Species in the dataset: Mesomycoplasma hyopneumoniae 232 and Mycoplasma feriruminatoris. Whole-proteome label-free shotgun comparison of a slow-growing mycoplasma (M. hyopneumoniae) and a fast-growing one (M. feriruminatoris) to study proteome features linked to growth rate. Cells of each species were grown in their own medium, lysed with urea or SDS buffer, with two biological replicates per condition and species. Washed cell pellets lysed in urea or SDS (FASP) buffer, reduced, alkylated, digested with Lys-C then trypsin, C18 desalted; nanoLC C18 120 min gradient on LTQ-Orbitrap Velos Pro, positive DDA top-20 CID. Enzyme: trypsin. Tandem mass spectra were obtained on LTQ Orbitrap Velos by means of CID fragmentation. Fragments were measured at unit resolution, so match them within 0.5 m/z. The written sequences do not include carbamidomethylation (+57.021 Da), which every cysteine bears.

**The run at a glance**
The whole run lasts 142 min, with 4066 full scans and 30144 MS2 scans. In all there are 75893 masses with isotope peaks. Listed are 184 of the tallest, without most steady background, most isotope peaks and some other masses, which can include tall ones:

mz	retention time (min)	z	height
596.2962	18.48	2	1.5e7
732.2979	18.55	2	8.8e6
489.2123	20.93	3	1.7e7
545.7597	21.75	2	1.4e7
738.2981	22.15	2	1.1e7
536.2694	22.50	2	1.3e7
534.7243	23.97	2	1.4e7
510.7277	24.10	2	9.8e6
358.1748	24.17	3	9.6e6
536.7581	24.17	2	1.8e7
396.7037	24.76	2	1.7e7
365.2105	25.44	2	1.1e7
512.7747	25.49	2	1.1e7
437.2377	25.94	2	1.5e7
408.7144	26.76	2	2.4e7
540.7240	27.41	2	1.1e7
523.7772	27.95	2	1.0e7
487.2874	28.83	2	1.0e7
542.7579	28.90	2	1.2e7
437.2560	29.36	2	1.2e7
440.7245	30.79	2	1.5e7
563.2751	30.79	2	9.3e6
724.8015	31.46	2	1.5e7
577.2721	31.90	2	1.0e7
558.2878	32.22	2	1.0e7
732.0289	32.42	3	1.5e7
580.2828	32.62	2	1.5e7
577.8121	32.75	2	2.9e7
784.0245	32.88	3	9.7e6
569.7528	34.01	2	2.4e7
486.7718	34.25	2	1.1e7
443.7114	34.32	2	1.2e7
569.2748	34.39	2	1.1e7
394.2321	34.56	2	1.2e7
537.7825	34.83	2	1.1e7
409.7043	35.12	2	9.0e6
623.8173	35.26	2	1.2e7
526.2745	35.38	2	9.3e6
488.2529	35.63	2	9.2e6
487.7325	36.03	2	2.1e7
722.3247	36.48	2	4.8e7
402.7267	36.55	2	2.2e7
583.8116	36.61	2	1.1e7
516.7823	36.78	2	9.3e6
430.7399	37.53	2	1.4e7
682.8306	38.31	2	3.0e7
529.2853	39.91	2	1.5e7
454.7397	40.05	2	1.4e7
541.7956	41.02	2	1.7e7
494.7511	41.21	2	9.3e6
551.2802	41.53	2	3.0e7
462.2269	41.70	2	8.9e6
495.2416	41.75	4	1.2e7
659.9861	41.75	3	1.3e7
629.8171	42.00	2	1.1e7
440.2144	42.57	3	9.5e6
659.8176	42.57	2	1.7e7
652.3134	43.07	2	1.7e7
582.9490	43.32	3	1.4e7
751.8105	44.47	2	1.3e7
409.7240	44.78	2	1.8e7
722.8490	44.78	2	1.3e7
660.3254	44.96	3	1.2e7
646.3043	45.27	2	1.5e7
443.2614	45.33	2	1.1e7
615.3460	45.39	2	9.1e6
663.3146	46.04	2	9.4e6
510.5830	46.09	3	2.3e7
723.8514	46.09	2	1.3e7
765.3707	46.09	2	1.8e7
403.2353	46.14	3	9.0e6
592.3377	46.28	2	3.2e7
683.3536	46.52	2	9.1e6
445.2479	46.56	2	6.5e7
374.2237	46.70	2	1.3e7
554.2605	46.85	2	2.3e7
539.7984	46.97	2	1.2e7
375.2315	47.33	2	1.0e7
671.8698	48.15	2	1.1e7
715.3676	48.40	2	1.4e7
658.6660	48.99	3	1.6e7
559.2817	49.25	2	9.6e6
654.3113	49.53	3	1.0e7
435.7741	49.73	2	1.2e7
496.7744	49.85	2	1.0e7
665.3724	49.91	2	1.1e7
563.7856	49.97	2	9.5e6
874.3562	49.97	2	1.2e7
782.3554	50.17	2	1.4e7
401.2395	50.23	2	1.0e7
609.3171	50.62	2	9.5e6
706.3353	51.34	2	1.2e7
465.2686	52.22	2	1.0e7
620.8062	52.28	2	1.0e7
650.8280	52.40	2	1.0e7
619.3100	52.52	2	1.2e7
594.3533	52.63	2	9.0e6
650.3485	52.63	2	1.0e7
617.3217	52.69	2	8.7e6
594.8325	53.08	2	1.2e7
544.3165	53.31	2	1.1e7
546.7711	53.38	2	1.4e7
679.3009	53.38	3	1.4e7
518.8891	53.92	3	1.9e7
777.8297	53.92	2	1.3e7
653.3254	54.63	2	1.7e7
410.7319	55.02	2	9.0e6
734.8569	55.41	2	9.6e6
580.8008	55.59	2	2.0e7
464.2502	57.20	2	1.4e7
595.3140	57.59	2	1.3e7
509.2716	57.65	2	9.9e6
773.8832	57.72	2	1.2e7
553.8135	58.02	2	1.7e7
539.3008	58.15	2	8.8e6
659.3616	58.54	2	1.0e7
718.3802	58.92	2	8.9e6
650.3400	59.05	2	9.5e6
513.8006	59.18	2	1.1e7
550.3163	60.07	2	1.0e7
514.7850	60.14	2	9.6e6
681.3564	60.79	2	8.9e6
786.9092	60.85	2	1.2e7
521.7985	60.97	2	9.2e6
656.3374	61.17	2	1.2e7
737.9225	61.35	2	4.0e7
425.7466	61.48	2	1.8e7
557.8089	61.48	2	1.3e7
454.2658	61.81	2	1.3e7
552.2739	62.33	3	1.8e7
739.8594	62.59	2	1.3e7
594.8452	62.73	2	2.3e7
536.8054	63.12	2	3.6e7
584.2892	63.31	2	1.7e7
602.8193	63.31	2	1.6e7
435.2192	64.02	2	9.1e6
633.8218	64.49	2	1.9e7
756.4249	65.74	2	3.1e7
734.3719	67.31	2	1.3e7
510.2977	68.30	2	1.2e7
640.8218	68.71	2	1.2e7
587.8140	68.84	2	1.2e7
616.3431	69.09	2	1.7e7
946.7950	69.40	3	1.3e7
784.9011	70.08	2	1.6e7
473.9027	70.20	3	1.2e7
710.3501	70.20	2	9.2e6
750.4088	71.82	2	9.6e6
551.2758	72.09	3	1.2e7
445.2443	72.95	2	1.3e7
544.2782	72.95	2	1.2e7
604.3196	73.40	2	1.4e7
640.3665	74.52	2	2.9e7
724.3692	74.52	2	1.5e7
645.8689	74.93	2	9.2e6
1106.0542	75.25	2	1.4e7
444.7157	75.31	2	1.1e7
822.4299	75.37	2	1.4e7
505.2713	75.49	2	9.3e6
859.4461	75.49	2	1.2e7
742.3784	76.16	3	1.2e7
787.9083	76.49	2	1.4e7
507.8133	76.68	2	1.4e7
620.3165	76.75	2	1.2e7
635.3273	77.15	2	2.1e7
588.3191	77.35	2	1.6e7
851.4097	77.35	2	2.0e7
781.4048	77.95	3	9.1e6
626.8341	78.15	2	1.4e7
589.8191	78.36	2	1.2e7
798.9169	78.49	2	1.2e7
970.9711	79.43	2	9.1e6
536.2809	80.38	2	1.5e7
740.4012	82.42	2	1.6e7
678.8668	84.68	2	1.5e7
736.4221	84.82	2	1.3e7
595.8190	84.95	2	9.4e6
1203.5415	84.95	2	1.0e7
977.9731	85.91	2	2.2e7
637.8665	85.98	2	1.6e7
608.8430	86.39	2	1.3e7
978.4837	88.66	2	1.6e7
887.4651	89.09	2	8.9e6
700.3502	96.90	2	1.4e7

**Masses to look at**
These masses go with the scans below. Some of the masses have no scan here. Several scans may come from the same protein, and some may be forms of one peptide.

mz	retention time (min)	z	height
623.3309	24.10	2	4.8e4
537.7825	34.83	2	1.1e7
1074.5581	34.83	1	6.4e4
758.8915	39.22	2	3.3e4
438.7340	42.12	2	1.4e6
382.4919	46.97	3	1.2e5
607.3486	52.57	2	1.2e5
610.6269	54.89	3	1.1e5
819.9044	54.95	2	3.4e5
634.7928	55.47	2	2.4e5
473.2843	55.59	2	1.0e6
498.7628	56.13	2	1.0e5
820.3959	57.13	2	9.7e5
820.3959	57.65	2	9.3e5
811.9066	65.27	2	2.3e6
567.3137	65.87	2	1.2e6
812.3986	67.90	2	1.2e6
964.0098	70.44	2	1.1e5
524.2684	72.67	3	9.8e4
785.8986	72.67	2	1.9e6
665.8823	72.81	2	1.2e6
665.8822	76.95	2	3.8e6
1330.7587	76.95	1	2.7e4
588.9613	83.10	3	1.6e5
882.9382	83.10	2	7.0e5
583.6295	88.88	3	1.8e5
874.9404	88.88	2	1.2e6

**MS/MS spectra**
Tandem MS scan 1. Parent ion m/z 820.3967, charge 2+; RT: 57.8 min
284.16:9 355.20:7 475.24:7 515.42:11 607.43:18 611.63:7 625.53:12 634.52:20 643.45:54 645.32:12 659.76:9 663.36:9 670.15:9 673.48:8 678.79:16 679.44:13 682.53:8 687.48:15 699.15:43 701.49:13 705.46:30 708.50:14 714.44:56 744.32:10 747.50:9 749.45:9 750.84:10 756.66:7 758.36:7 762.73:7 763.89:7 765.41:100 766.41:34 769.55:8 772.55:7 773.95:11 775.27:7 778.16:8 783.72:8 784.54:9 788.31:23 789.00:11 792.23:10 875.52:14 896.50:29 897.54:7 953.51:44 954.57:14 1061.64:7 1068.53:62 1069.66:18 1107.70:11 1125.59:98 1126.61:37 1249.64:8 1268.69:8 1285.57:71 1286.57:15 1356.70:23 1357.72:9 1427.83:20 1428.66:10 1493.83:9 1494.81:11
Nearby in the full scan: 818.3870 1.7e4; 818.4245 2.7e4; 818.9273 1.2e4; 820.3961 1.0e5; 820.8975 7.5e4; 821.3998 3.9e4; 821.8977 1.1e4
Best hit: IVAACGN[Deamidated]GMGTSM[Oxidation]IIK (confidence 99%)
Source protein: Pentitol phosphotransferase enzyme II, B component (sgaB, Q600R7, Mesomycoplasma hyopneumoniae)
Interpreted peaks:
284.16 → b3
355.20 → b4
515.42 → b5
607.43 → y5
643.45 → y12²⁺
678.79 → y13²⁺
687.48 → b7
705.46 → y14-H2O²⁺
708.50 → y6
714.44 → y14²⁺
744.32 → b8
747.50 → y7-H2O
763.89 → y15²⁺
765.41 → y7
766.41 → y7 iso1
875.52 → b9
896.50 → y8
897.54 → y8 iso1
953.51 → y9
954.57 → y9 iso1
1068.53 → y10
1069.66 → y10 iso1
1125.59 → y11
1126.61 → y11 iso1
1249.64 → b13-H2O
1268.69 → y12-NH3
1285.57 → y12
1286.57 → y12 iso1
1356.70 → y13
1357.72 → y13 iso1
1427.83 → y14
1428.66 → y14 iso1
1493.83 → b15
1494.81 → b15 iso1

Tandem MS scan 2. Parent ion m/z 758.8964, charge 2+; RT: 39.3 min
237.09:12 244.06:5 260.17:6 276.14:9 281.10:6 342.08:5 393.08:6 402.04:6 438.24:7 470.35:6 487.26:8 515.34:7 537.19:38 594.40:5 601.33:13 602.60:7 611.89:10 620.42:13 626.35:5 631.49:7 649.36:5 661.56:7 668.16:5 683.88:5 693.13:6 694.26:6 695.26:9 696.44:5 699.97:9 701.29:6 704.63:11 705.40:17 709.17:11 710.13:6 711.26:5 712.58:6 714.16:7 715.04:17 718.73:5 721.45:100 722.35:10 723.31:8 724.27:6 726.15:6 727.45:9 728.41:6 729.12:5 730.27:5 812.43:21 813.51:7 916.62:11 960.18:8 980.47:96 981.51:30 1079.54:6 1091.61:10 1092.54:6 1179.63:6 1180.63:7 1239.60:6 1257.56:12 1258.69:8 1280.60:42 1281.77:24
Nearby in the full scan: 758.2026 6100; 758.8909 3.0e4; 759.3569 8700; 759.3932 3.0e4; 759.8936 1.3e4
Best hit: HVTAQPAPNPEDLK (confidence 90%)
Interpreted peaks:
237.09 → b2
260.17 → y2
487.26 → y4-NH3
537.19 → b5
601.33 → y5
620.42 → b12-H2O²⁺
705.40 → b7
812.43 → y7
813.51 → y7 iso1
916.62 → b9
980.47 → y9
981.51 → y9 iso1
1179.63 → y11
1239.60 → b12-H2O
1257.56 → b12
1258.69 → b12 iso1
1280.60 → y12
1281.77 → y12 iso1

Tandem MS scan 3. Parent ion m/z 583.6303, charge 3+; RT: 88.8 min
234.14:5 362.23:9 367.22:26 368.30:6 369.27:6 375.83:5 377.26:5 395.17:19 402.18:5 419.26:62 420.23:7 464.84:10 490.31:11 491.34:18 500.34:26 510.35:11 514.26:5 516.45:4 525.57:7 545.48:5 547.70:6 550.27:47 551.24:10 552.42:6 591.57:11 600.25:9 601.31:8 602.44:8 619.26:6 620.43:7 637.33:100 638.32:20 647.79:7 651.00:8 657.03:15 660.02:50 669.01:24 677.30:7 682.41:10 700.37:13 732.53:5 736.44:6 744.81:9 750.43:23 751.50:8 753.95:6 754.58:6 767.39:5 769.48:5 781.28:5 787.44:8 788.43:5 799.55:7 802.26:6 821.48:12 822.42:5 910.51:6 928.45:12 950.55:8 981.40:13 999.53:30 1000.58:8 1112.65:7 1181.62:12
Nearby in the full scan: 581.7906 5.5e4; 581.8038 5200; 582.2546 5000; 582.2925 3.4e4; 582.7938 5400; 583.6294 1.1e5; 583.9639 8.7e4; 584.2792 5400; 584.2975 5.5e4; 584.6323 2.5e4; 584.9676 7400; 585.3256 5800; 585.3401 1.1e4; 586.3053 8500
Best hit: ELGIDATVEALSMGQSK (confidence 99%)
Source protein: Pentitol phosphotransferase enzyme II, B component (sgaB, Q600R7, Mesomycoplasma hyopneumoniae)
Interpreted peaks:
234.14 → y2
362.23 → y3
375.83 → y7²⁺
395.17 → b4-H2O
419.26 → y4
420.23 → y4 iso1
464.84 → b9²⁺
491.34 → b10-H2O²⁺
500.34 → b10²⁺ or a5
510.35 → b5-H2O
550.27 → y5
551.24 → y5 iso1
591.57 → b12-H2O²⁺
600.25 → b12²⁺
602.44 → y12-H2O²⁺
619.26 → y6-H2O
637.33 → y6
638.32 → y6 iso1
657.03 → b13-H2O²⁺
660.02 → y13-H2O²⁺
669.01 → y13²⁺
682.41 → b7-H2O
700.37 → b7
750.43 → y7
751.50 → y7 iso1
753.95 → y15²⁺
799.55 → b8
821.48 → y8
822.42 → y8 iso1
910.51 → b9-H2O
928.45 → b9
950.55 → y9
999.53 → b10
1000.58 → b10 iso1
1112.65 → b11
1181.62 → b12-H2O

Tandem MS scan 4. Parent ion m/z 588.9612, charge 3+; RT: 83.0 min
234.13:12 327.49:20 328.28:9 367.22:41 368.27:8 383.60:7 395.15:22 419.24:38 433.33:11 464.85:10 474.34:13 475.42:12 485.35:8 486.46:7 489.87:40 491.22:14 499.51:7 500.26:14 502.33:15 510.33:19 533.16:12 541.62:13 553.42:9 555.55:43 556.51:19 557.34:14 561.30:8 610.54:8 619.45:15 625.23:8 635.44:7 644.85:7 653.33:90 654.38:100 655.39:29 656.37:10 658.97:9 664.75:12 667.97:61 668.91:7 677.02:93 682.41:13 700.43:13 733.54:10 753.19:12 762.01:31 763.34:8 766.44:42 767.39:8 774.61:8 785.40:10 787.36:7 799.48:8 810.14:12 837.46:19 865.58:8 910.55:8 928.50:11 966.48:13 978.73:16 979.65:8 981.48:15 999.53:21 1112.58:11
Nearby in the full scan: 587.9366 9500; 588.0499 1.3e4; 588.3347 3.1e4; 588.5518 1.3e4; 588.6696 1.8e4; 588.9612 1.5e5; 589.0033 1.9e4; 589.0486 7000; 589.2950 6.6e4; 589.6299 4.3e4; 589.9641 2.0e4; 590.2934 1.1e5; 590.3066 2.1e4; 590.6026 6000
Against scan 3, the neutral mass is about 15.99 Da heavier. The peaks in common include scan 3's b7, b8, b9, b9²⁺, b10, b11, y2 and y4. Moved by the same mass, divided by the ion's charge: scan 3's y6 to 653.33, y7 to 766.44, y7²⁺ to 383.60, y8 to 837.46, y9 to 966.48.
Best hit: ELGIDATVEALSM[Oxidation]GQSK (confidence 99%)
Source protein: Pentitol phosphotransferase enzyme II, B component (sgaB, Q600R7, Mesomycoplasma hyopneumoniae)
Interpreted peaks:
234.13 → y2
383.60 → y7²⁺
419.24 → y4
464.85 → b9²⁺
500.26 → b10²⁺ or a5
510.33 → b5-H2O
533.16 → y10²⁺
610.54 → y12-H2O²⁺
619.45 → y12²⁺
635.44 → y6-H2O
653.33 → y6
667.97 → y13-H2O²⁺
677.02 → y13²⁺
682.41 → b7-H2O
700.43 → b7
733.54 → y14²⁺
762.01 → y15²⁺
766.44 → y7
767.39 → y7 iso1
799.48 → b8
837.46 → y8
910.55 → b9-H2O
928.50 → b9
966.48 → y9
981.48 → b10-H2O
999.53 → b10
1112.58 → b11

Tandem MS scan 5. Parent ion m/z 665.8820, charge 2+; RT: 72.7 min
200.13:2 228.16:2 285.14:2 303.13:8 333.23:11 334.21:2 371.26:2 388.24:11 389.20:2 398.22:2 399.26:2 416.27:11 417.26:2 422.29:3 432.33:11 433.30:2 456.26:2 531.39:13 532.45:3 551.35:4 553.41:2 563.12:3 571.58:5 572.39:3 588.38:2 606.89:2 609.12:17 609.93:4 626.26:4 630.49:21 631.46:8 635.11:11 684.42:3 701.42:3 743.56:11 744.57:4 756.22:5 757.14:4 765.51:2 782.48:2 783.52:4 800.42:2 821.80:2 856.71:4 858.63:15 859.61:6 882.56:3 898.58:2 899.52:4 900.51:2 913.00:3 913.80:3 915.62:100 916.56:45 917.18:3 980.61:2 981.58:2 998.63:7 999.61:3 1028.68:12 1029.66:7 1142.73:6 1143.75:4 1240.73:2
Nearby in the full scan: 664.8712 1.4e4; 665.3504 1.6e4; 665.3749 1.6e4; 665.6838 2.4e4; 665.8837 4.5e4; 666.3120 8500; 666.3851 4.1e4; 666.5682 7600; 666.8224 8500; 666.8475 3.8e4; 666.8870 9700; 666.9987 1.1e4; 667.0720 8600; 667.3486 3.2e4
Best hit: TSNIGDIVVVSVK (confidence 99%)
Source protein: Large ribosomal subunit protein uL14 (rplN, Q601K4, Mesomycoplasma hyopneumoniae)
Interpreted peaks:
285.14 → b3-H2O
303.13 → b3
333.23 → y3
388.24 → a4
398.22 → b4-H2O
399.26 → b4-NH3
416.27 → b4
417.26 → b4 iso1
432.33 → y4
433.30 → y4 iso1
456.26 → b5-NH3
531.39 → y5
532.45 → y5 iso1
588.38 → b6
630.49 → y6
631.46 → y6 iso1
684.42 → b7-NH3
701.42 → b7
743.56 → y7
744.57 → y7 iso1
782.48 → b8-H2O
783.52 → b8-NH3
800.42 → b8
858.63 → y8
859.61 → y8 iso1
882.56 → b9-NH3
899.52 → b9
900.51 → b9 iso1
915.62 → y9
916.56 → y9 iso1
980.61 → b10-H2O
981.58 → b10-NH3
998.63 → b10
999.61 → b10 iso1
1028.68 → y10
1029.66 → y10 iso1
1142.73 → y11
1143.75 → y11 iso1

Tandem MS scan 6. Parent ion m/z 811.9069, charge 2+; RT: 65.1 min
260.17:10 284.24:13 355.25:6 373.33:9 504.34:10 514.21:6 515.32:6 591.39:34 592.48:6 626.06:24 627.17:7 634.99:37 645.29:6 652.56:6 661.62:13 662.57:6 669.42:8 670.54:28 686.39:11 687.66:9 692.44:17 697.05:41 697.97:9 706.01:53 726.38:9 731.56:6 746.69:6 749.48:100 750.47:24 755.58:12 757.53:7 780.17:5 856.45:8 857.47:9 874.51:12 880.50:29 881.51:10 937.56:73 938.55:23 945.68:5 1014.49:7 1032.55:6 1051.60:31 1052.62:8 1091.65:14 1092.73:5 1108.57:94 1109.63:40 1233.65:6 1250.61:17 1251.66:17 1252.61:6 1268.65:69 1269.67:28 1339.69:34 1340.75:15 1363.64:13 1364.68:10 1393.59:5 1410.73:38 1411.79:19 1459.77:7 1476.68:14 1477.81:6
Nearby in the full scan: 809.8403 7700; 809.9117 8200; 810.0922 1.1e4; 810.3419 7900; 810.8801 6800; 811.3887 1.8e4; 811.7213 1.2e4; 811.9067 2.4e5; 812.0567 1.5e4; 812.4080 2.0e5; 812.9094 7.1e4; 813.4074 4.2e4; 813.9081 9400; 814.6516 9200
Relative to scan 1, the neutral mass is about 16.98 Da lighter. Shared peaks include scan 1's b3, b4 and b5. Shifted by that mass, divided by the ion's charge: scan 1's b15 to 1476.68, y10 to 1051.60, y11 to 1108.57, y12 to 1268.65, y12²⁺ to 634.99.
Best hit: IVAACGNGMGTSMIIK (confidence 99%)
Source protein: Pentitol phosphotransferase enzyme II, B component (sgaB, Q600R7, Mesomycoplasma hyopneumoniae)
Interpreted peaks:
260.17 → y2
284.24 → b3
355.25 → b4
373.33 → y3
504.34 → y4
515.32 → b5
591.39 → y5
592.48 → y5 iso1
634.99 → y12²⁺
669.42 → b7-NH3
670.54 → y13²⁺
686.39 → b7
692.44 → y6
697.05 → y14-H2O²⁺
706.01 → y14²⁺
726.38 → b8-NH3
731.56 → y7-H2O
749.48 → y7
750.47 → y7 iso1
755.58 → y15²⁺
856.45 → b9-H2O
857.47 → b9-NH3
874.51 → b9
880.50 → y8
881.51 → y8 iso1
937.56 → y9
938.55 → y9 iso1
1014.49 → b11-H2O
1032.55 → b11
1051.60 → y10
1052.62 → y10 iso1
1091.65 → y11-NH3 or a12
1108.57 → y11
1109.63 → y11 iso1
1233.65 → b13-NH3
1250.61 → b13
1251.66 → y12-NH3
1252.61 → y12-NH3 iso1
1268.65 → y12
1269.67 → y12 iso1
1339.69 → y13
1340.75 → y13 iso1
1363.64 → b14
1364.68 → b14 iso1
1393.59 → y14-NH3
1410.73 → y14
1411.79 → y14 iso1
1459.77 → b15-NH3
1476.68 → b15
1477.81 → b15 iso1

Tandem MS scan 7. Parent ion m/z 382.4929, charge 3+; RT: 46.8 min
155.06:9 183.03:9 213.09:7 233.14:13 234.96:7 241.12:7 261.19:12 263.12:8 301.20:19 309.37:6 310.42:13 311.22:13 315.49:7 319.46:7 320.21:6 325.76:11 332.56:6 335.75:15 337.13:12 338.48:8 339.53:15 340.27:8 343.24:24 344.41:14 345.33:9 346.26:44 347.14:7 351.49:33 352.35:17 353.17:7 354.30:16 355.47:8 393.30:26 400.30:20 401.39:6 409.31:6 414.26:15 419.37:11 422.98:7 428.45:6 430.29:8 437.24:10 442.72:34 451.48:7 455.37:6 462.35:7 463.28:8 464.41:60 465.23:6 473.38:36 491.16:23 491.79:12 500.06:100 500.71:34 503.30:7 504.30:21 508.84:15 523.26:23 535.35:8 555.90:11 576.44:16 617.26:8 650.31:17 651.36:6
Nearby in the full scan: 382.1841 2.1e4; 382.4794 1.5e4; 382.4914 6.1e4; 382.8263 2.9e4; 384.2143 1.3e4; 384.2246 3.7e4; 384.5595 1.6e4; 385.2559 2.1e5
Best hit: none found

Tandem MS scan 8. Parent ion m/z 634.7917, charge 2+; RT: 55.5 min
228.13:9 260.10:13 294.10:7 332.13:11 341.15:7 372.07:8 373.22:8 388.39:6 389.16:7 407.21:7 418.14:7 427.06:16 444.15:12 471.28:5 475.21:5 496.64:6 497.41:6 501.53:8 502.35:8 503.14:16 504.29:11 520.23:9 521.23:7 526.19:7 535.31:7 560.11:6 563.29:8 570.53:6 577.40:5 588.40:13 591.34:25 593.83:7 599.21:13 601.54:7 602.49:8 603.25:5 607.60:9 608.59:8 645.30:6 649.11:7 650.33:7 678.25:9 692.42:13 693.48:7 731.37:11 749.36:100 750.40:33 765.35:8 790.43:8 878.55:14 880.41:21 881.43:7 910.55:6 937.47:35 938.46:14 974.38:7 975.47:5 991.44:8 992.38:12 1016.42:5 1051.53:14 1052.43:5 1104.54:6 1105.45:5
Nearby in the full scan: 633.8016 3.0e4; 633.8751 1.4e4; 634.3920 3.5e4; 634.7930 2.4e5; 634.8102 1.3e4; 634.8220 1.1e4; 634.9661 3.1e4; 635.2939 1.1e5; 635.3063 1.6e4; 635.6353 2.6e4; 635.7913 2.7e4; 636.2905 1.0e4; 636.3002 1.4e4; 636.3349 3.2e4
Against scan 6, this peptide measures about 354.23 Da lighter. Recurring here: that scan's y3, y4, y5, y6, y7, y8, y9 and y10. Shifted by that mass: that scan's b7 to 332.13 (b3 here), b9 to 520.23 (b5 here), b11 to 678.25 (b7 here).
Best hit: CGNGMGTSMIIK (confidence 99%)
Source protein: Pentitol phosphotransferase enzyme II, B component (sgaB, Q600R7, Mesomycoplasma hyopneumoniae)
Interpreted peaks:
260.10 → y2
332.13 → b3
372.07 → b4-NH3
373.22 → y3
389.16 → b4
503.14 → b5-NH3
504.29 → y4
520.23 → b5
560.11 → b6-NH3
591.34 → y5
678.25 → b7
692.42 → y6
693.48 → y6 iso1
731.37 → y7-H2O
749.36 → y7
750.40 → y7 iso1
765.35 → b8
880.41 → y8
881.43 → y8 iso1
937.47 → y9
938.46 → y9 iso1
991.44 → b10-H2O
992.38 → b10-NH3
1051.53 → y10
1052.43 → y10 iso1
1104.54 → b11-H2O

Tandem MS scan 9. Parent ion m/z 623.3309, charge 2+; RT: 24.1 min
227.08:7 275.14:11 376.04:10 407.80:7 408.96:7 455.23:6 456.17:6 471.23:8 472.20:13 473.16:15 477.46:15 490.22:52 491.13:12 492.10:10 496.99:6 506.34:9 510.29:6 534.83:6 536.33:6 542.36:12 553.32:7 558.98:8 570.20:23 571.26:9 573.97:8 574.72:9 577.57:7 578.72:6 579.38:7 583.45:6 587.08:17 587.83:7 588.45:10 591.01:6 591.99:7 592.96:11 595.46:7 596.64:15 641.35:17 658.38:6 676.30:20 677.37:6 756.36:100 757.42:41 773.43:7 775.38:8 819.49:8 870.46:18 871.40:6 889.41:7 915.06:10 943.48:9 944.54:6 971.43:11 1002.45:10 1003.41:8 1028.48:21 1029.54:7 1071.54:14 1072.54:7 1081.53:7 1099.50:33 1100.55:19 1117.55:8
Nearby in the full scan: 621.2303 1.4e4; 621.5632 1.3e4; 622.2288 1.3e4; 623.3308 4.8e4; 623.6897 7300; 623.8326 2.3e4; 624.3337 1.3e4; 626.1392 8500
Best hit: SRLNVADNTGAK (confidence 99%)
Source protein: Large ribosomal subunit protein uL14 (rplN, Q601K4, Mesomycoplasma hyopneumoniae)
Interpreted peaks:
227.08 → b2-NH3
275.14 → y3
376.04 → y4
471.23 → b4
472.20 → y5-H2O
473.16 → y5-NH3
490.22 → y5
491.13 → y5 iso1
542.36 → a5
553.32 → b5-NH3
570.20 → b5
571.26 → b5 iso1
641.35 → b6
658.38 → y7-H2O
676.30 → y7
677.37 → y7 iso1
756.36 → b7
757.42 → b7 iso1
775.38 → y8
870.46 → b8
889.41 → y9
943.48 → a9
971.43 → b9
1002.45 → y10
1003.41 → y10 iso1
1028.48 → b10
1029.54 → b10 iso1
1071.54 → a11
1081.53 → b11-H2O
1099.50 → b11
1100.55 → b11 iso1

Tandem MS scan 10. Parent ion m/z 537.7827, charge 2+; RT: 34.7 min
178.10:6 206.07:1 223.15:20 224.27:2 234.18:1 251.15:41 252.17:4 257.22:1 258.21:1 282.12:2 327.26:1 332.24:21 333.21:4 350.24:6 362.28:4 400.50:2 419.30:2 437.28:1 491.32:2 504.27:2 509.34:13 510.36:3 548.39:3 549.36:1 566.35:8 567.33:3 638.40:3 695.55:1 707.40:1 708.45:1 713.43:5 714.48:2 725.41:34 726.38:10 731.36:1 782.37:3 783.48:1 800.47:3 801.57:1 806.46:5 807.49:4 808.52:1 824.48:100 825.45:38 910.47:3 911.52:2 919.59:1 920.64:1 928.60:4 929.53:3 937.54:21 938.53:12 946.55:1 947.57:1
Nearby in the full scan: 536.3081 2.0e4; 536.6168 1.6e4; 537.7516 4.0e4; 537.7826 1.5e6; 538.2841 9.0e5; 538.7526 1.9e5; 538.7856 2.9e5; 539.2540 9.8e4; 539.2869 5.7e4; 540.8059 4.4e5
Best hit: HLVSEFSQK (confidence 99%)
Source protein: Pentitol phosphotransferase enzyme II, B component (sgaB, Q600R7, Mesomycoplasma hyopneumoniae)
Interpreted peaks:
223.15 → a2
251.15 → b2
332.24 → b3-H2O
350.24 → b3
362.28 → y3
419.30 → b4-H2O
509.34 → y4
510.36 → y4 iso1
548.39 → b5-H2O
549.36 → b5-H2O iso1
566.35 → b5
567.33 → b5 iso1
638.40 → y5
713.43 → b6
714.48 → b6 iso1
725.41 → y6
726.38 → y6 iso1
782.37 → b7-H2O
783.48 → b7-H2O iso1
800.47 → b7
801.57 → b7 iso1
806.46 → y7-H2O
824.48 → y7
825.45 → y7 iso1
910.47 → b8-H2O
928.60 → b8
937.54 → y8
938.53 → y8 iso1

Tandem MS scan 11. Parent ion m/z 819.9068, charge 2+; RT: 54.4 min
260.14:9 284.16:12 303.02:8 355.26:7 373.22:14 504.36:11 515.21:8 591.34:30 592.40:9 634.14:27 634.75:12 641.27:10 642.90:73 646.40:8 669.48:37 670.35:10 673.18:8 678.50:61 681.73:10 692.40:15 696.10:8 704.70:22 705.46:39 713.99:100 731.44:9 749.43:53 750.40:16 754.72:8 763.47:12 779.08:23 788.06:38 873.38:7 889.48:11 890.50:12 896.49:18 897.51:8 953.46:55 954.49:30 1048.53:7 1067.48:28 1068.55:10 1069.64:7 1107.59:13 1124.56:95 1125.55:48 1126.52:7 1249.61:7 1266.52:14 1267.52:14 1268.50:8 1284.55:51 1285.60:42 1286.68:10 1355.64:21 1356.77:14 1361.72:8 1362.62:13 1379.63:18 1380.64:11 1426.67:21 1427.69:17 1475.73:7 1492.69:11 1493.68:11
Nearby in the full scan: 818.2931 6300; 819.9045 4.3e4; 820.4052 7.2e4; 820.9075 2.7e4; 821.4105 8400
Against scan 1, this peptide measures about 0.98 Da lighter. Recurring here: scan 1's b3, b5, y8, y9, y13²⁺, y14²⁺ and y15²⁺.
Best hit: IVAACGNGM[Oxidation]GTSMIIK (confidence 99%)
Source protein: Pentitol phosphotransferase enzyme II, B component (sgaB, Q600R7, Mesomycoplasma hyopneumoniae)
Interpreted peaks:
260.14 → y2
284.16 → b3
373.22 → y3
504.36 → y4
515.21 → b5
591.34 → y5
592.40 → y5 iso1
642.90 → y12²⁺
678.50 → y13²⁺
692.40 → y6
713.99 → y14²⁺
731.44 → y7-H2O
749.43 → y7
750.40 → y7 iso1
763.47 → y15²⁺
873.38 → b9-NH3
890.50 → b9
896.49 → y8
897.51 → y8 iso1
953.46 → y9
954.49 → y9 iso1
1048.53 → b11
1067.48 → y10
1068.55 → y10 iso1
1107.59 → y11-NH3 or a12
1124.56 → y11
1125.55 → y11 iso1
1249.61 → b13-NH3
1266.52 → b13
1267.52 → y12-NH3
1268.50 → y12-NH3 iso1
1284.55 → y12
1285.60 → y12 iso1
1355.64 → y13
1356.77 → y13 iso1
1361.72 → b14-H2O
1362.62 → b14-NH3
1379.63 → b14
1380.64 → b14 iso1
1426.67 → y14
1427.69 → y14 iso1
1475.73 → b15-NH3
1492.69 → b15
1493.68 → b15 iso1

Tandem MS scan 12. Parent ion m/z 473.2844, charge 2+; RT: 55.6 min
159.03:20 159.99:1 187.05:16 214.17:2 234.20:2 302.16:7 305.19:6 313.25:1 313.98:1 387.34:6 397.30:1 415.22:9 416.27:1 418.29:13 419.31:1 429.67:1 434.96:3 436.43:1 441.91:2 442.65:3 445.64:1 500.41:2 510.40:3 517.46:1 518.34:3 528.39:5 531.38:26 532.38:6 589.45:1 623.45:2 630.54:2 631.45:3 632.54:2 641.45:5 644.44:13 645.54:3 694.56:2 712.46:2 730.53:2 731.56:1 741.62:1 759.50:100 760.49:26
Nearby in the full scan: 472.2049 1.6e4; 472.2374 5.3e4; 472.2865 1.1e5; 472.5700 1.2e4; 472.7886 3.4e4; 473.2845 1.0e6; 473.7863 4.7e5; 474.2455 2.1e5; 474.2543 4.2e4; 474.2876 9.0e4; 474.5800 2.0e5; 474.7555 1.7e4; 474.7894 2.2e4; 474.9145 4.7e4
Best hit: SVDIIIASK (confidence 99%)
Source protein: Pentitol phosphotransferase enzyme II, B component (sgaB, Q600R7, Mesomycoplasma hyopneumoniae)
Interpreted peaks:
159.03 → a2
187.05 → b2
234.20 → y2
302.16 → b3
305.19 → y3
387.34 → a4
415.22 → b4
416.27 → b4 iso1
418.29 → y4
419.31 → y4 iso1
510.40 → b5-H2O
528.39 → b5
531.38 → y5
532.38 → y5 iso1
623.45 → b6-H2O
641.45 → b6
644.44 → y6
645.54 → y6 iso1
712.46 → b7
759.50 → y7
760.49 → y7 iso1

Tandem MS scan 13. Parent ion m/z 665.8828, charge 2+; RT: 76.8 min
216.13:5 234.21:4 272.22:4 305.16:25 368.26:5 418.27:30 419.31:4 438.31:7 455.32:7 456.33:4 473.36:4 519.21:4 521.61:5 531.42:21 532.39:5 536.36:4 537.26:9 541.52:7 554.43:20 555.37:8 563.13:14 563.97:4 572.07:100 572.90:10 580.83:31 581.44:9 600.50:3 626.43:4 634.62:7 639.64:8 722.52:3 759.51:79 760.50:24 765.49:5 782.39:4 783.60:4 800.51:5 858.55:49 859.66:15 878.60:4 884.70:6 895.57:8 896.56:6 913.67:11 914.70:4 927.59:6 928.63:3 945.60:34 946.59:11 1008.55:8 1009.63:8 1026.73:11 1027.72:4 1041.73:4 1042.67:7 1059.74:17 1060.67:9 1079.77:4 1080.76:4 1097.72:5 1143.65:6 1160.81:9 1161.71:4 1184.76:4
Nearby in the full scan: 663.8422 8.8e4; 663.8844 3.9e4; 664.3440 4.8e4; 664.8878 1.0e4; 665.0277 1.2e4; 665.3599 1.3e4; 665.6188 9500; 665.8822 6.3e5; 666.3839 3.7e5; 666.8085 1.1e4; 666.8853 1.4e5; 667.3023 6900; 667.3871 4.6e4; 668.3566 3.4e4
Compared with scan 12, the neutral mass is about 385.20 Da heavier. The peaks in common include scan 12's y2, y3, y4, y5 and y7. Shifted by that mass: that scan's b4 to 800.51 (b8 here), b5 to 913.67 (b9 here), b6 to 1026.73 (b10 here), b7 to 1097.72 (b11 here).
Best hit: GLTNSVDIIIASK (confidence 99%)
Source protein: Pentitol phosphotransferase enzyme II, B component (sgaB, Q600R7, Mesomycoplasma hyopneumoniae)
Interpreted peaks:
216.13 → y2-H2O
234.21 → y2
272.22 → b3
305.16 → y3
368.26 → b4-H2O
418.27 → y4
419.31 → y4 iso1
455.32 → b5-H2O
531.42 → y5
532.39 → y5 iso1
554.43 → b6-H2O
572.07 → y11-H2O²⁺ or b6
580.83 → y11²⁺
626.43 → y6-H2O
759.51 → y7
760.50 → y7 iso1
782.39 → b8-H2O
800.51 → b8
858.55 → y8
859.66 → y8 iso1
895.57 → b9-H2O
913.67 → b9
914.70 → b9 iso1
927.59 → y9-H2O
945.60 → y9
946.59 → y9 iso1
1008.55 → b10-H2O
1026.73 → b10
1027.72 → b10 iso1
1041.73 → y10-H2O
1042.67 → y10-NH3
1059.74 → y10
1060.67 → y10 iso1
1079.77 → b11-H2O
1080.76 → b11-NH3
1097.72 → b11
1143.65 → y11-NH3
1160.81 → y11
1161.71 → y11 iso1
1184.76 → b12

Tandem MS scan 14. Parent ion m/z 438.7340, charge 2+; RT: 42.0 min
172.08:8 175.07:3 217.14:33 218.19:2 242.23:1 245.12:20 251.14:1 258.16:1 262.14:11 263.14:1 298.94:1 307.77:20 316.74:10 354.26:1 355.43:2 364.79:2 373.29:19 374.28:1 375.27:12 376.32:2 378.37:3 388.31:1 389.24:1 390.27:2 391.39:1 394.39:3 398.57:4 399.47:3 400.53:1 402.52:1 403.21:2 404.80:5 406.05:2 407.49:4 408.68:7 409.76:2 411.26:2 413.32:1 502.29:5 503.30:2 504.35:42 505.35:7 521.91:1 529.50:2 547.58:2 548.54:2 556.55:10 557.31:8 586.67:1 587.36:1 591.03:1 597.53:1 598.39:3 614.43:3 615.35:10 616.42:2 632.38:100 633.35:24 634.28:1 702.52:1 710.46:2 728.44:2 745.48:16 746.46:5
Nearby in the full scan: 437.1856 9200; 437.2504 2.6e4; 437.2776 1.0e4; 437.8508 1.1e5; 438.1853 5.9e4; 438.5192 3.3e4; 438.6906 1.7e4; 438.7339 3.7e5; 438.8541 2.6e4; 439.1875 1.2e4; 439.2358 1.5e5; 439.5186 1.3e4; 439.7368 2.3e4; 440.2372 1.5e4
Best hit: MLQELSR (confidence 99%)
Source protein: Large ribosomal subunit protein uL14 (rplN, Q601K4, Mesomycoplasma hyopneumoniae)
Interpreted peaks:
175.07 → y1
217.14 → a2
245.12 → b2
262.14 → y2
307.77 → y5-H2O²⁺
316.74 → y5²⁺
373.29 → b3 or y6²⁺
375.27 → y3
376.32 → y3 iso1
502.29 → b4
503.30 → b4 iso1
504.35 → y4
505.35 → y4 iso1
598.39 → b5-NH3
614.43 → y5-H2O
615.35 → b5
616.42 → b5 iso1
632.38 → y5
633.35 → y5 iso1
745.48 → y6
746.46 → y6 iso1

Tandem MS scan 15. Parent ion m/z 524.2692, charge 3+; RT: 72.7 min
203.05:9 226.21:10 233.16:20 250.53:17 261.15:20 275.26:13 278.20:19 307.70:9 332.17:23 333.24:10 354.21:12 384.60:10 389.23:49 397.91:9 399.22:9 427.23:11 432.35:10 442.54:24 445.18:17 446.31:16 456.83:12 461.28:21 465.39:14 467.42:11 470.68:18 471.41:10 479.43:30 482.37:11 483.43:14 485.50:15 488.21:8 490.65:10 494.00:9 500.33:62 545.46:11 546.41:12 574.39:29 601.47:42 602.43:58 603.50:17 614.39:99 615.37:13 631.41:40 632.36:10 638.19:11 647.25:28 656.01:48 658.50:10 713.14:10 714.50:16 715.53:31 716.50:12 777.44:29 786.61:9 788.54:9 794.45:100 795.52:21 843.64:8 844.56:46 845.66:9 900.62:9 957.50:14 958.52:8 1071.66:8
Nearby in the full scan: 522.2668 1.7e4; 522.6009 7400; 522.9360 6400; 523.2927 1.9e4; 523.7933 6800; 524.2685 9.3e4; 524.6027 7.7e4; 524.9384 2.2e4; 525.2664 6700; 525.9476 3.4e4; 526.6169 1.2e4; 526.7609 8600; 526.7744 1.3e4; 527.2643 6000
Best hit: FIEALGYYNPQQK (confidence 99%)
Source protein: Small ribosomal subunit protein bS16 (rpsP, Q601V7, Mesomycoplasma hyopneumoniae)
Interpreted peaks:
233.16 → a2
261.15 → b2
275.26 → y2
389.23 → y6²⁺
397.91 → b7²⁺
461.28 → b4
479.43 → b8²⁺
500.33 → y4
546.41 → a5
574.39 → b5
614.39 → y5
615.37 → y5 iso1
631.41 → b6
632.36 → b6 iso1
656.01 → y11²⁺
713.14 → b12²⁺
777.44 → y6
794.45 → b7
795.52 → b7 iso1
957.50 → b8
958.52 → b8 iso1

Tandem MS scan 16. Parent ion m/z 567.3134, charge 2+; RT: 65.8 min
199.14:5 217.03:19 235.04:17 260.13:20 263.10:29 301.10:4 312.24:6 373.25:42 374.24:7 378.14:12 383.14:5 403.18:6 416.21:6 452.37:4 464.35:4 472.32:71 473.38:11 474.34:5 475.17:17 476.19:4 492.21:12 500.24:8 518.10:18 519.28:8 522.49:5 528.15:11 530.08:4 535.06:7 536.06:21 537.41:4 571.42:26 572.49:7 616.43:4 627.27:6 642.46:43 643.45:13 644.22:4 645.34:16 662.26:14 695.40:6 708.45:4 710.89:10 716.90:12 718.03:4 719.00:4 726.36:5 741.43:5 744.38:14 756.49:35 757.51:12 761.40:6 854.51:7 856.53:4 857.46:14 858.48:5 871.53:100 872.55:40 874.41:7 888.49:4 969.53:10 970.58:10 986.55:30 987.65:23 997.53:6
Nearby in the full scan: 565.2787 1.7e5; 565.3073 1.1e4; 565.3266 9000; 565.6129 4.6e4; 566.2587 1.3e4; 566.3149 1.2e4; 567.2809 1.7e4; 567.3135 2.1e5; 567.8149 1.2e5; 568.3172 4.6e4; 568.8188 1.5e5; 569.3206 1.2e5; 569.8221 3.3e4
Best hit: FDDNAVVIIK (confidence 99%)
Source protein: Large ribosomal subunit protein uL14 (rplN, Q601K4, Mesomycoplasma hyopneumoniae)
Interpreted peaks:
235.04 → a2
260.13 → y2
263.10 → b2
373.25 → y3
374.24 → y3 iso1
378.14 → b3
472.32 → y4
473.38 → y4 iso1
475.17 → b4-NH3
476.19 → b4-NH3 iso1
492.21 → b4
571.42 → y5
572.49 → y5 iso1
642.46 → y6
643.45 → y6 iso1
645.34 → b6-NH3
662.26 → b6
744.38 → b7-NH3
756.49 → y7
757.51 → y7 iso1
761.40 → b7
854.51 → y8-NH3
856.53 → b8-H2O
857.46 → b8-NH3
858.48 → b8-NH3 iso1
871.53 → y8
872.55 → y8 iso1
874.41 → b8
969.53 → b9-H2O or y9-NH3
986.55 → y9
987.65 → y9 iso1

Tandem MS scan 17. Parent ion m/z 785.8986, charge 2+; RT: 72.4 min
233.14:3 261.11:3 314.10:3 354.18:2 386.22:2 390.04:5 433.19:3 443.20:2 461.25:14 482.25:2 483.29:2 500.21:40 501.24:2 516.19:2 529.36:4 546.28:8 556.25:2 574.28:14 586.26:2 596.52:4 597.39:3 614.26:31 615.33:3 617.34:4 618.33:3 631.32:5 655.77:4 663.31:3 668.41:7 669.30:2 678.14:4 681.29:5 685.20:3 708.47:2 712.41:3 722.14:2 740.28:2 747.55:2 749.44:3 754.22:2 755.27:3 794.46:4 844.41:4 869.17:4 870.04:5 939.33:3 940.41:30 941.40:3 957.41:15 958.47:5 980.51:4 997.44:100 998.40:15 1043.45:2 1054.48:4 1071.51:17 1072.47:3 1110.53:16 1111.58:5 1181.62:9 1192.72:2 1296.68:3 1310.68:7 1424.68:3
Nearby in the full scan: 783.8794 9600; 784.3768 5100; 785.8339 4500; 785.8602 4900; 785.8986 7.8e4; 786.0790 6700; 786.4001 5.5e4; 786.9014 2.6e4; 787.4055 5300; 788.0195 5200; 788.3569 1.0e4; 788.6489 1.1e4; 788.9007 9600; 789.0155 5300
Same neutral mass as scan 15, at another charge and at about the same time. Recurring here: scan 15's b4, b5, b6, b7, b8, y4, y5 and y11²⁺.
Best hit: FIEALGYYNPQQK (confidence 99%)
Source protein: Small ribosomal subunit protein bS16 (rpsP, Q601V7, Mesomycoplasma hyopneumoniae)
Interpreted peaks:
233.14 → a2
261.11 → b2
386.22 → y3-NH3
390.04 → b3
433.19 → a4
443.20 → b4-H2O
461.25 → b4
482.25 → y4-H2O
483.29 → y4-NH3
500.21 → y4
501.24 → y4 iso1
546.28 → a5
556.25 → b5-H2O
574.28 → b5
614.26 → y5
615.33 → y5 iso1
631.32 → b6
655.77 → y11²⁺
712.41 → y12²⁺
794.46 → b7
939.33 → b8-H2O
940.41 → y7
941.40 → y7 iso1
957.41 → b8
958.47 → b8 iso1
980.51 → y8-NH3
997.44 → y8
998.40 → y8 iso1
1054.48 → b9-NH3
1071.51 → b9
1072.47 → b9 iso1
1110.53 → y9
1111.58 → y9 iso1
1181.62 → y10
1296.68 → b11
1310.68 → y11
1424.68 → b12

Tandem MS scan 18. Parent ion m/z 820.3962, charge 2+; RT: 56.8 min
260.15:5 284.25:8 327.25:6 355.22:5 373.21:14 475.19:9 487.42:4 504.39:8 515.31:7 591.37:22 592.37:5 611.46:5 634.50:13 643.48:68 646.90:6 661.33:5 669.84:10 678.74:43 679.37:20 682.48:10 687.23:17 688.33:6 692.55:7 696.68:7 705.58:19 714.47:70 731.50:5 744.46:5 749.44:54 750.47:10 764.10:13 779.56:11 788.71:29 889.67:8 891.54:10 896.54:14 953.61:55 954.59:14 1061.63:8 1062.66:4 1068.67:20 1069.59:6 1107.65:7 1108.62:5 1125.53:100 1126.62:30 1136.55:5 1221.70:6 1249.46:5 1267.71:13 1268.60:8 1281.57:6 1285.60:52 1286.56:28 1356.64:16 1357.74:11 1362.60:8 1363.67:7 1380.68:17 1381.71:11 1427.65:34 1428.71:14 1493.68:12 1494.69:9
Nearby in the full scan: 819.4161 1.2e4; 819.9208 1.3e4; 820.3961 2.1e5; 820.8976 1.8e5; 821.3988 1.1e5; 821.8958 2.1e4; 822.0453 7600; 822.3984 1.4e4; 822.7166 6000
Same precursor as scan 1. A modification may sit on another residue here, which would move the fragments between the two sites. Shared peaks include scan 1's y11, y12, y12²⁺, y13, y13²⁺, y14, y14²⁺ and y15²⁺.
Best hit: IVAACGN[Deamidated]GM[Oxidation]GTSMIIK (confidence 99%)
Source protein: Pentitol phosphotransferase enzyme II, B component (sgaB, Q600R7, Mesomycoplasma hyopneumoniae)
Interpreted peaks:
260.15 → y2
284.25 → b3
327.25 → a4
373.21 → y3
504.39 → y4
515.31 → b5
591.37 → y5
592.37 → y5 iso1
634.50 → y12-H2O²⁺
643.48 → y12²⁺
669.84 → y13-H2O²⁺
678.74 → y13²⁺
687.23 → b7
688.33 → b7 iso1
692.55 → y6
705.58 → y14-H2O²⁺
714.47 → y14²⁺
731.50 → y7-H2O
744.46 → b8
749.44 → y7
750.47 → y7 iso1
764.10 → y15²⁺
891.54 → b9
896.54 → y8
953.61 → y9
954.59 → y9 iso1
1068.67 → y10
1069.59 → y10 iso1
1107.65 → y11-H2O
1125.53 → y11
1126.62 → y11 iso1
1136.55 → b12
1249.46 → b13-H2O
1285.60 → y12
1286.56 → y12 iso1
1356.64 → y13
1357.74 → y13 iso1
1362.60 → b14-H2O
1380.68 → b14
1381.71 → b14 iso1
1427.65 → y14
1428.71 → y14 iso1
1493.68 → b15
1494.69 → b15 iso1

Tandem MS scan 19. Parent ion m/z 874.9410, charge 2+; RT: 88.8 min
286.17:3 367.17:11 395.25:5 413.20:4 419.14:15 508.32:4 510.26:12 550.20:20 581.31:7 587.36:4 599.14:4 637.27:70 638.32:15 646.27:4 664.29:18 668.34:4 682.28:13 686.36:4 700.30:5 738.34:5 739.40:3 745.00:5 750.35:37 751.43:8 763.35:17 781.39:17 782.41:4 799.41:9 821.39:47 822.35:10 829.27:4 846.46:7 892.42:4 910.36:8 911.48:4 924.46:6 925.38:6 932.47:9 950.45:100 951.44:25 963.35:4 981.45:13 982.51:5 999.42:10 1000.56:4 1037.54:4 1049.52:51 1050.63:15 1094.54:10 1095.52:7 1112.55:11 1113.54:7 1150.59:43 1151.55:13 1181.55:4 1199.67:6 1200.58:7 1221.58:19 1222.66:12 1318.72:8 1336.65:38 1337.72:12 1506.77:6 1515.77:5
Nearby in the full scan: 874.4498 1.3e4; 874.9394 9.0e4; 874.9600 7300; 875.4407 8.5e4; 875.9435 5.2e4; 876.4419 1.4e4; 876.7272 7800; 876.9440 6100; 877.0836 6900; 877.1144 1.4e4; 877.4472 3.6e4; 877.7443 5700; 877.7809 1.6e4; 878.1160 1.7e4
Same neutral mass as scan 3, in a different charge state and at about the same time. Recurring here: that scan's b10, b11, y4, y5, y6, y7, y8 and y9.
Best hit: ELGIDATVEALSMGQSK (confidence 99%)
Source protein: Pentitol phosphotransferase enzyme II, B component (sgaB, Q600R7, Mesomycoplasma hyopneumoniae)
Interpreted peaks:
395.25 → b4-H2O
413.20 → b4
419.14 → y4
510.26 → b5-H2O
550.20 → y5
581.31 → b6-H2O
599.14 → b6
637.27 → y6
638.32 → y6 iso1
682.28 → b7-H2O
700.30 → b7
750.35 → y7
751.43 → y7 iso1
781.39 → b8-H2O
799.41 → b8
821.39 → y8
822.35 → y8 iso1
910.36 → b9-H2O
911.48 → b9-H2O iso1
932.47 → y9-H2O
950.45 → y9
951.44 → y9 iso1
981.45 → b10-H2O
982.51 → b10-H2O iso1
999.42 → b10
1000.56 → b10 iso1
1049.52 → y10
1050.63 → y10 iso1
1094.54 → b11-H2O
1095.52 → b11-H2O iso1
1112.55 → b11
1113.54 → b11 iso1
1150.59 → y11
1151.55 → y11 iso1
1181.55 → b12-H2O
1199.67 → b12
1221.58 → y12
1222.66 → y12 iso1
1336.65 → y13
1337.72 → y13 iso1
1506.77 → y15
1515.77 → b15

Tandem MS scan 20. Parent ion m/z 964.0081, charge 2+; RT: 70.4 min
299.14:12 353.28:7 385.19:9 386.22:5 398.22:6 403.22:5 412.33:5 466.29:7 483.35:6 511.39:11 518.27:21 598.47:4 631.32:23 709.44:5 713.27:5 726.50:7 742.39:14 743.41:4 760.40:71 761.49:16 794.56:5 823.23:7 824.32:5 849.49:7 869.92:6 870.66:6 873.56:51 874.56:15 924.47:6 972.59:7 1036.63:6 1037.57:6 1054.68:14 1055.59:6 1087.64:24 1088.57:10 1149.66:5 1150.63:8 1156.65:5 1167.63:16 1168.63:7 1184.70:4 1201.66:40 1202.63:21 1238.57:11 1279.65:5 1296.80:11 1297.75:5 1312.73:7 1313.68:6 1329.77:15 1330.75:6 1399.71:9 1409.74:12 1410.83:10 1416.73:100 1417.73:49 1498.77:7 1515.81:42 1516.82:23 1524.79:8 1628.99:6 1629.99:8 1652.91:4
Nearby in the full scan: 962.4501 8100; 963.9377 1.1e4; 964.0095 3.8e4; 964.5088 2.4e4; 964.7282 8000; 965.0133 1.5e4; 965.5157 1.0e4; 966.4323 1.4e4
Best hit: IGQIVSQNDVIELDQQK (confidence 99%)
Source protein: Pseudouridine synthase (mhp215, Q601I7, Mesomycoplasma hyopneumoniae)
Interpreted peaks:
299.14 → b3
385.19 → y3-H2O
403.22 → y3
412.33 → b4
483.35 → a5
511.39 → b5
518.27 → y4
598.47 → b6
631.32 → y5
709.44 → b7-NH3
726.50 → b7
742.39 → y6-H2O
760.40 → y6
761.49 → y6 iso1
873.56 → y7
874.56 → y7 iso1
972.59 → y8
1036.63 → b10-H2O
1037.57 → b10-NH3
1054.68 → b10
1055.59 → b10 iso1
1087.64 → y9
1088.57 → y9 iso1
1149.66 → b11-H2O
1150.63 → b11-NH3
1167.63 → b11
1168.63 → b11 iso1
1184.70 → y10-NH3
1201.66 → y10
1202.63 → y10 iso1
1279.65 → b12-NH3
1296.80 → b12
1297.75 → b12 iso1
1312.73 → y11-NH3
1313.68 → y11-NH3 iso1
1329.77 → y11
1330.75 → y11 iso1
1399.71 → y12-NH3
1409.74 → b13
1410.83 → b13 iso1
1416.73 → y12
1417.73 → y12 iso1
1498.77 → y13-NH3
1515.81 → y13
1516.82 → y13 iso1
1524.79 → b14
1628.99 → y14
1629.99 → y14 iso1
1652.91 → b15

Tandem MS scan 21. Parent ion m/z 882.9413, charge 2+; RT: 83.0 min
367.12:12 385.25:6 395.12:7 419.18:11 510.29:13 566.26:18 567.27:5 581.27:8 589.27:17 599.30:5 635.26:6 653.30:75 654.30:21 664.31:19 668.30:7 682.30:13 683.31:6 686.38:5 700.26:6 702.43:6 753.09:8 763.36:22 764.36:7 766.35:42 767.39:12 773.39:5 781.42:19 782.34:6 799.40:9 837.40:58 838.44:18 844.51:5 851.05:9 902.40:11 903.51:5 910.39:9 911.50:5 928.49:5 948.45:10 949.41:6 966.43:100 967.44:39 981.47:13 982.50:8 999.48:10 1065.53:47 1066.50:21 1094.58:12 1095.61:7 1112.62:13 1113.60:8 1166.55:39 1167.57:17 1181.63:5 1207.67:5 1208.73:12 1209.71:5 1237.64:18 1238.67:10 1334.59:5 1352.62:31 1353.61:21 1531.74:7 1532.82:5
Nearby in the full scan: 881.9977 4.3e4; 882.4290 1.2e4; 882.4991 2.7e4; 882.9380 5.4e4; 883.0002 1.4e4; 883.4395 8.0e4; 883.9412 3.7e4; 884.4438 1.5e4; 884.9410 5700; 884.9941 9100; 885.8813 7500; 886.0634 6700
The same neutral mass as scan 4, in a different charge state and at about the same time. Shared peaks include scan 4's b9, b10, b11, y4, y6, y7, y8 and y9.
Best hit: ELGIDATVEALSM[Oxidation]GQSK (confidence 99%)
Source protein: Pentitol phosphotransferase enzyme II, B component (sgaB, Q600R7, Mesomycoplasma hyopneumoniae)
Interpreted peaks:
385.25 → a4
395.12 → b4-H2O
419.18 → y4
510.29 → b5-H2O
566.26 → y5
567.27 → y5 iso1
581.27 → b6-H2O
599.30 → b6
635.26 → y6-H2O
653.30 → y6
654.30 → y6 iso1
682.30 → b7-H2O
700.26 → b7
753.09 → y15-H2O²⁺
766.35 → y7
767.39 → y7 iso1
781.42 → b8-H2O
782.34 → b8-H2O iso1
799.40 → b8
837.40 → y8
838.44 → y8 iso1
910.39 → b9-H2O
911.50 → b9-H2O iso1
928.49 → b9
948.45 → y9-H2O
966.43 → y9
967.44 → y9 iso1
981.47 → b10-H2O
999.48 → b10
1065.53 → y10
1066.50 → y10 iso1
1094.58 → b11-H2O
1095.61 → b11-H2O iso1
1112.62 → b11
1113.60 → b11 iso1
1166.55 → y11
1167.57 → y11 iso1
1181.63 → b12-H2O
1237.64 → y12
1238.67 → y12 iso1
1334.59 → y13-H2O
1352.62 → y13
1353.61 → y13 iso1
1531.74 → b15
1532.82 → b15 iso1

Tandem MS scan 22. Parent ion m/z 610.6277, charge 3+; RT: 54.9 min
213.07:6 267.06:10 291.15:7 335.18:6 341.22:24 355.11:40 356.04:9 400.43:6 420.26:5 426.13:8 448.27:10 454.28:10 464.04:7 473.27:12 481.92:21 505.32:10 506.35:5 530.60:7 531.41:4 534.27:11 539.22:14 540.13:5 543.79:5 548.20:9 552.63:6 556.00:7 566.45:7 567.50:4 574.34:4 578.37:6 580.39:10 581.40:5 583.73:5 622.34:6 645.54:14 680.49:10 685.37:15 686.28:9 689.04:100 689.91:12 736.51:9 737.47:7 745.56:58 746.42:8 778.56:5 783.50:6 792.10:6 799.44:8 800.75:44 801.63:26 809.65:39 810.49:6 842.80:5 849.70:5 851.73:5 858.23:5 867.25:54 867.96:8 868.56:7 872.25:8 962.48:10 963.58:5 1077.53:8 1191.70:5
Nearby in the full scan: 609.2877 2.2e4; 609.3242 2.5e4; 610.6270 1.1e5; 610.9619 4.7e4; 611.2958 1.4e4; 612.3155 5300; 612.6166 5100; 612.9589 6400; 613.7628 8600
Best hit: no peptide assigned

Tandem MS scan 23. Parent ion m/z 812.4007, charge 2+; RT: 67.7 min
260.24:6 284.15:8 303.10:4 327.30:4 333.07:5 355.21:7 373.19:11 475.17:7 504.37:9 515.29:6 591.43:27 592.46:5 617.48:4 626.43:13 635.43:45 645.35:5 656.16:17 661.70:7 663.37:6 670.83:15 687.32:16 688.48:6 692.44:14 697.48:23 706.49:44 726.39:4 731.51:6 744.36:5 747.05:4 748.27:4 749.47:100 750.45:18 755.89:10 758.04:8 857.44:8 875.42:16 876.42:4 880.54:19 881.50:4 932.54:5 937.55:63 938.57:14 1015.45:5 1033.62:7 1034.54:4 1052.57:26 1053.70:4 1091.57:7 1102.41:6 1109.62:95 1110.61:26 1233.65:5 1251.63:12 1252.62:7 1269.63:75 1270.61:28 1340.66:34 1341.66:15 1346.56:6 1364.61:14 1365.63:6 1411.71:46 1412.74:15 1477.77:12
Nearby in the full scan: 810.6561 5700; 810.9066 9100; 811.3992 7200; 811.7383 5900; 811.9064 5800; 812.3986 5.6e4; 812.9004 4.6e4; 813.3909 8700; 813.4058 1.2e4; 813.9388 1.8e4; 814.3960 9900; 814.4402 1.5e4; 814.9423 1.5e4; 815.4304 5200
Against scan 6, this peptide measures about 0.99 Da heavier. Recurring here: scan 6's y6, y7, y8, y9, y12²⁺, y13²⁺, y14²⁺ and y15²⁺.
Best hit: IVAACGN[Deamidated]GMGTSMIIK (confidence 99%)
Source protein: Pentitol phosphotransferase enzyme II, B component (sgaB, Q600R7, Mesomycoplasma hyopneumoniae)
Interpreted peaks:
260.24 → y2
284.15 → b3
327.30 → a4
355.21 → b4
373.19 → y3
504.37 → y4
515.29 → b5
591.43 → y5
592.46 → y5 iso1
626.43 → y12-H2O²⁺
635.43 → y12²⁺
670.83 → y13²⁺
687.32 → b7
688.48 → b7 iso1
692.44 → y6
697.48 → y14-H2O²⁺
706.49 → y14²⁺
726.39 → b8-H2O
731.51 → y7-H2O
744.36 → b8
747.05 → y15-H2O²⁺
749.47 → y7
750.45 → y7 iso1
755.89 → y15²⁺
857.44 → b9-H2O
875.42 → b9
876.42 → b9 iso1
880.54 → y8
881.50 → y8 iso1
932.54 → b10
937.55 → y9
938.57 → y9 iso1
1015.45 → b11-H2O
1033.62 → b11
1052.57 → y10
1053.70 → y10 iso1
1091.57 → y11-H2O
1102.41 → b12-H2O
1109.62 → y11
1110.61 → y11 iso1
1233.65 → b13-H2O
1251.63 → b13 or y12-H2O
1269.63 → y12
1270.61 → y12 iso1
1340.66 → y13
1341.66 → y13 iso1
1346.56 → b14-H2O
1364.61 → b14
1365.63 → b14 iso1
1411.71 → y14
1412.74 → y14 iso1
1477.77 → b15

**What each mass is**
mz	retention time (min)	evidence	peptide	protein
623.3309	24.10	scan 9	SRLNVADNTGAK	rplN
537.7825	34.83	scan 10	HLVSEFSQK	sgaB
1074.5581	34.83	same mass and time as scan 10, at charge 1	HLVSEFSQK	sgaB
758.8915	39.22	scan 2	HVTAQPAPNPEDLK	-
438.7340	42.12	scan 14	MLQELSR	rplN
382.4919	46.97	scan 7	unassigned	-
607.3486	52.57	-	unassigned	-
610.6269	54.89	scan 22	unassigned	-
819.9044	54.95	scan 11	IVAACGNGM[Oxidation]GTSMIIK	sgaB
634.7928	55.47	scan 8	CGNGMGTSMIIK	sgaB
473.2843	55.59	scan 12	SVDIIIASK	sgaB
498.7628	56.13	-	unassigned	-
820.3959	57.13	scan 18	IVAACGN[Deamidated]GM[Oxidation]GTSMIIK	sgaB
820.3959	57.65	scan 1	IVAACGN[Deamidated]GMGTSM[Oxidation]IIK	sgaB
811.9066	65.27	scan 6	IVAACGNGMGTSMIIK	sgaB
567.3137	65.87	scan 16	FDDNAVVIIK	rplN
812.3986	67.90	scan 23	IVAACGN[Deamidated]GMGTSMIIK	sgaB
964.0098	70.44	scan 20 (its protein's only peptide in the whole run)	IGQIVSQNDVIELDQQK	mhp215 (rests on one peptide)
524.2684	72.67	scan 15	FIEALGYYNPQQK	rpsP
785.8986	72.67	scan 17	FIEALGYYNPQQK	rpsP
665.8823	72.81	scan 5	TSNIGDIVVVSVK	rplN
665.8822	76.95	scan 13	GLTNSVDIIIASK	sgaB
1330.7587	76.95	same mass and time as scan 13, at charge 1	GLTNSVDIIIASK	sgaB
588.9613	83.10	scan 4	ELGIDATVEALSM[Oxidation]GQSK	sgaB
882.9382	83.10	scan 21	ELGIDATVEALSM[Oxidation]GQSK	sgaB
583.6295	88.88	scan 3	ELGIDATVEALSMGQSK	sgaB
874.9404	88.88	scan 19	ELGIDATVEALSMGQSK	sgaB

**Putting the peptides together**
- Scans 1, 3, 4, 6, 8, 10, 11, 12, 13, 18, 19, 21 and 23: 6 peptides of Pentitol phosphotransferase enzyme II, B component (sgaB, Q600R7, Mesomycoplasma hyopneumoniae). These scans cover residues 5-20 and 29-67 of its 96 residues.
- Scans 5, 9, 14 and 16: 4 peptides of Large ribosomal subunit protein uL14 (rplN, Q601K4, Mesomycoplasma hyopneumoniae). These scans cover residues 1-17, 32-44 and 79-88 of its 122 residues.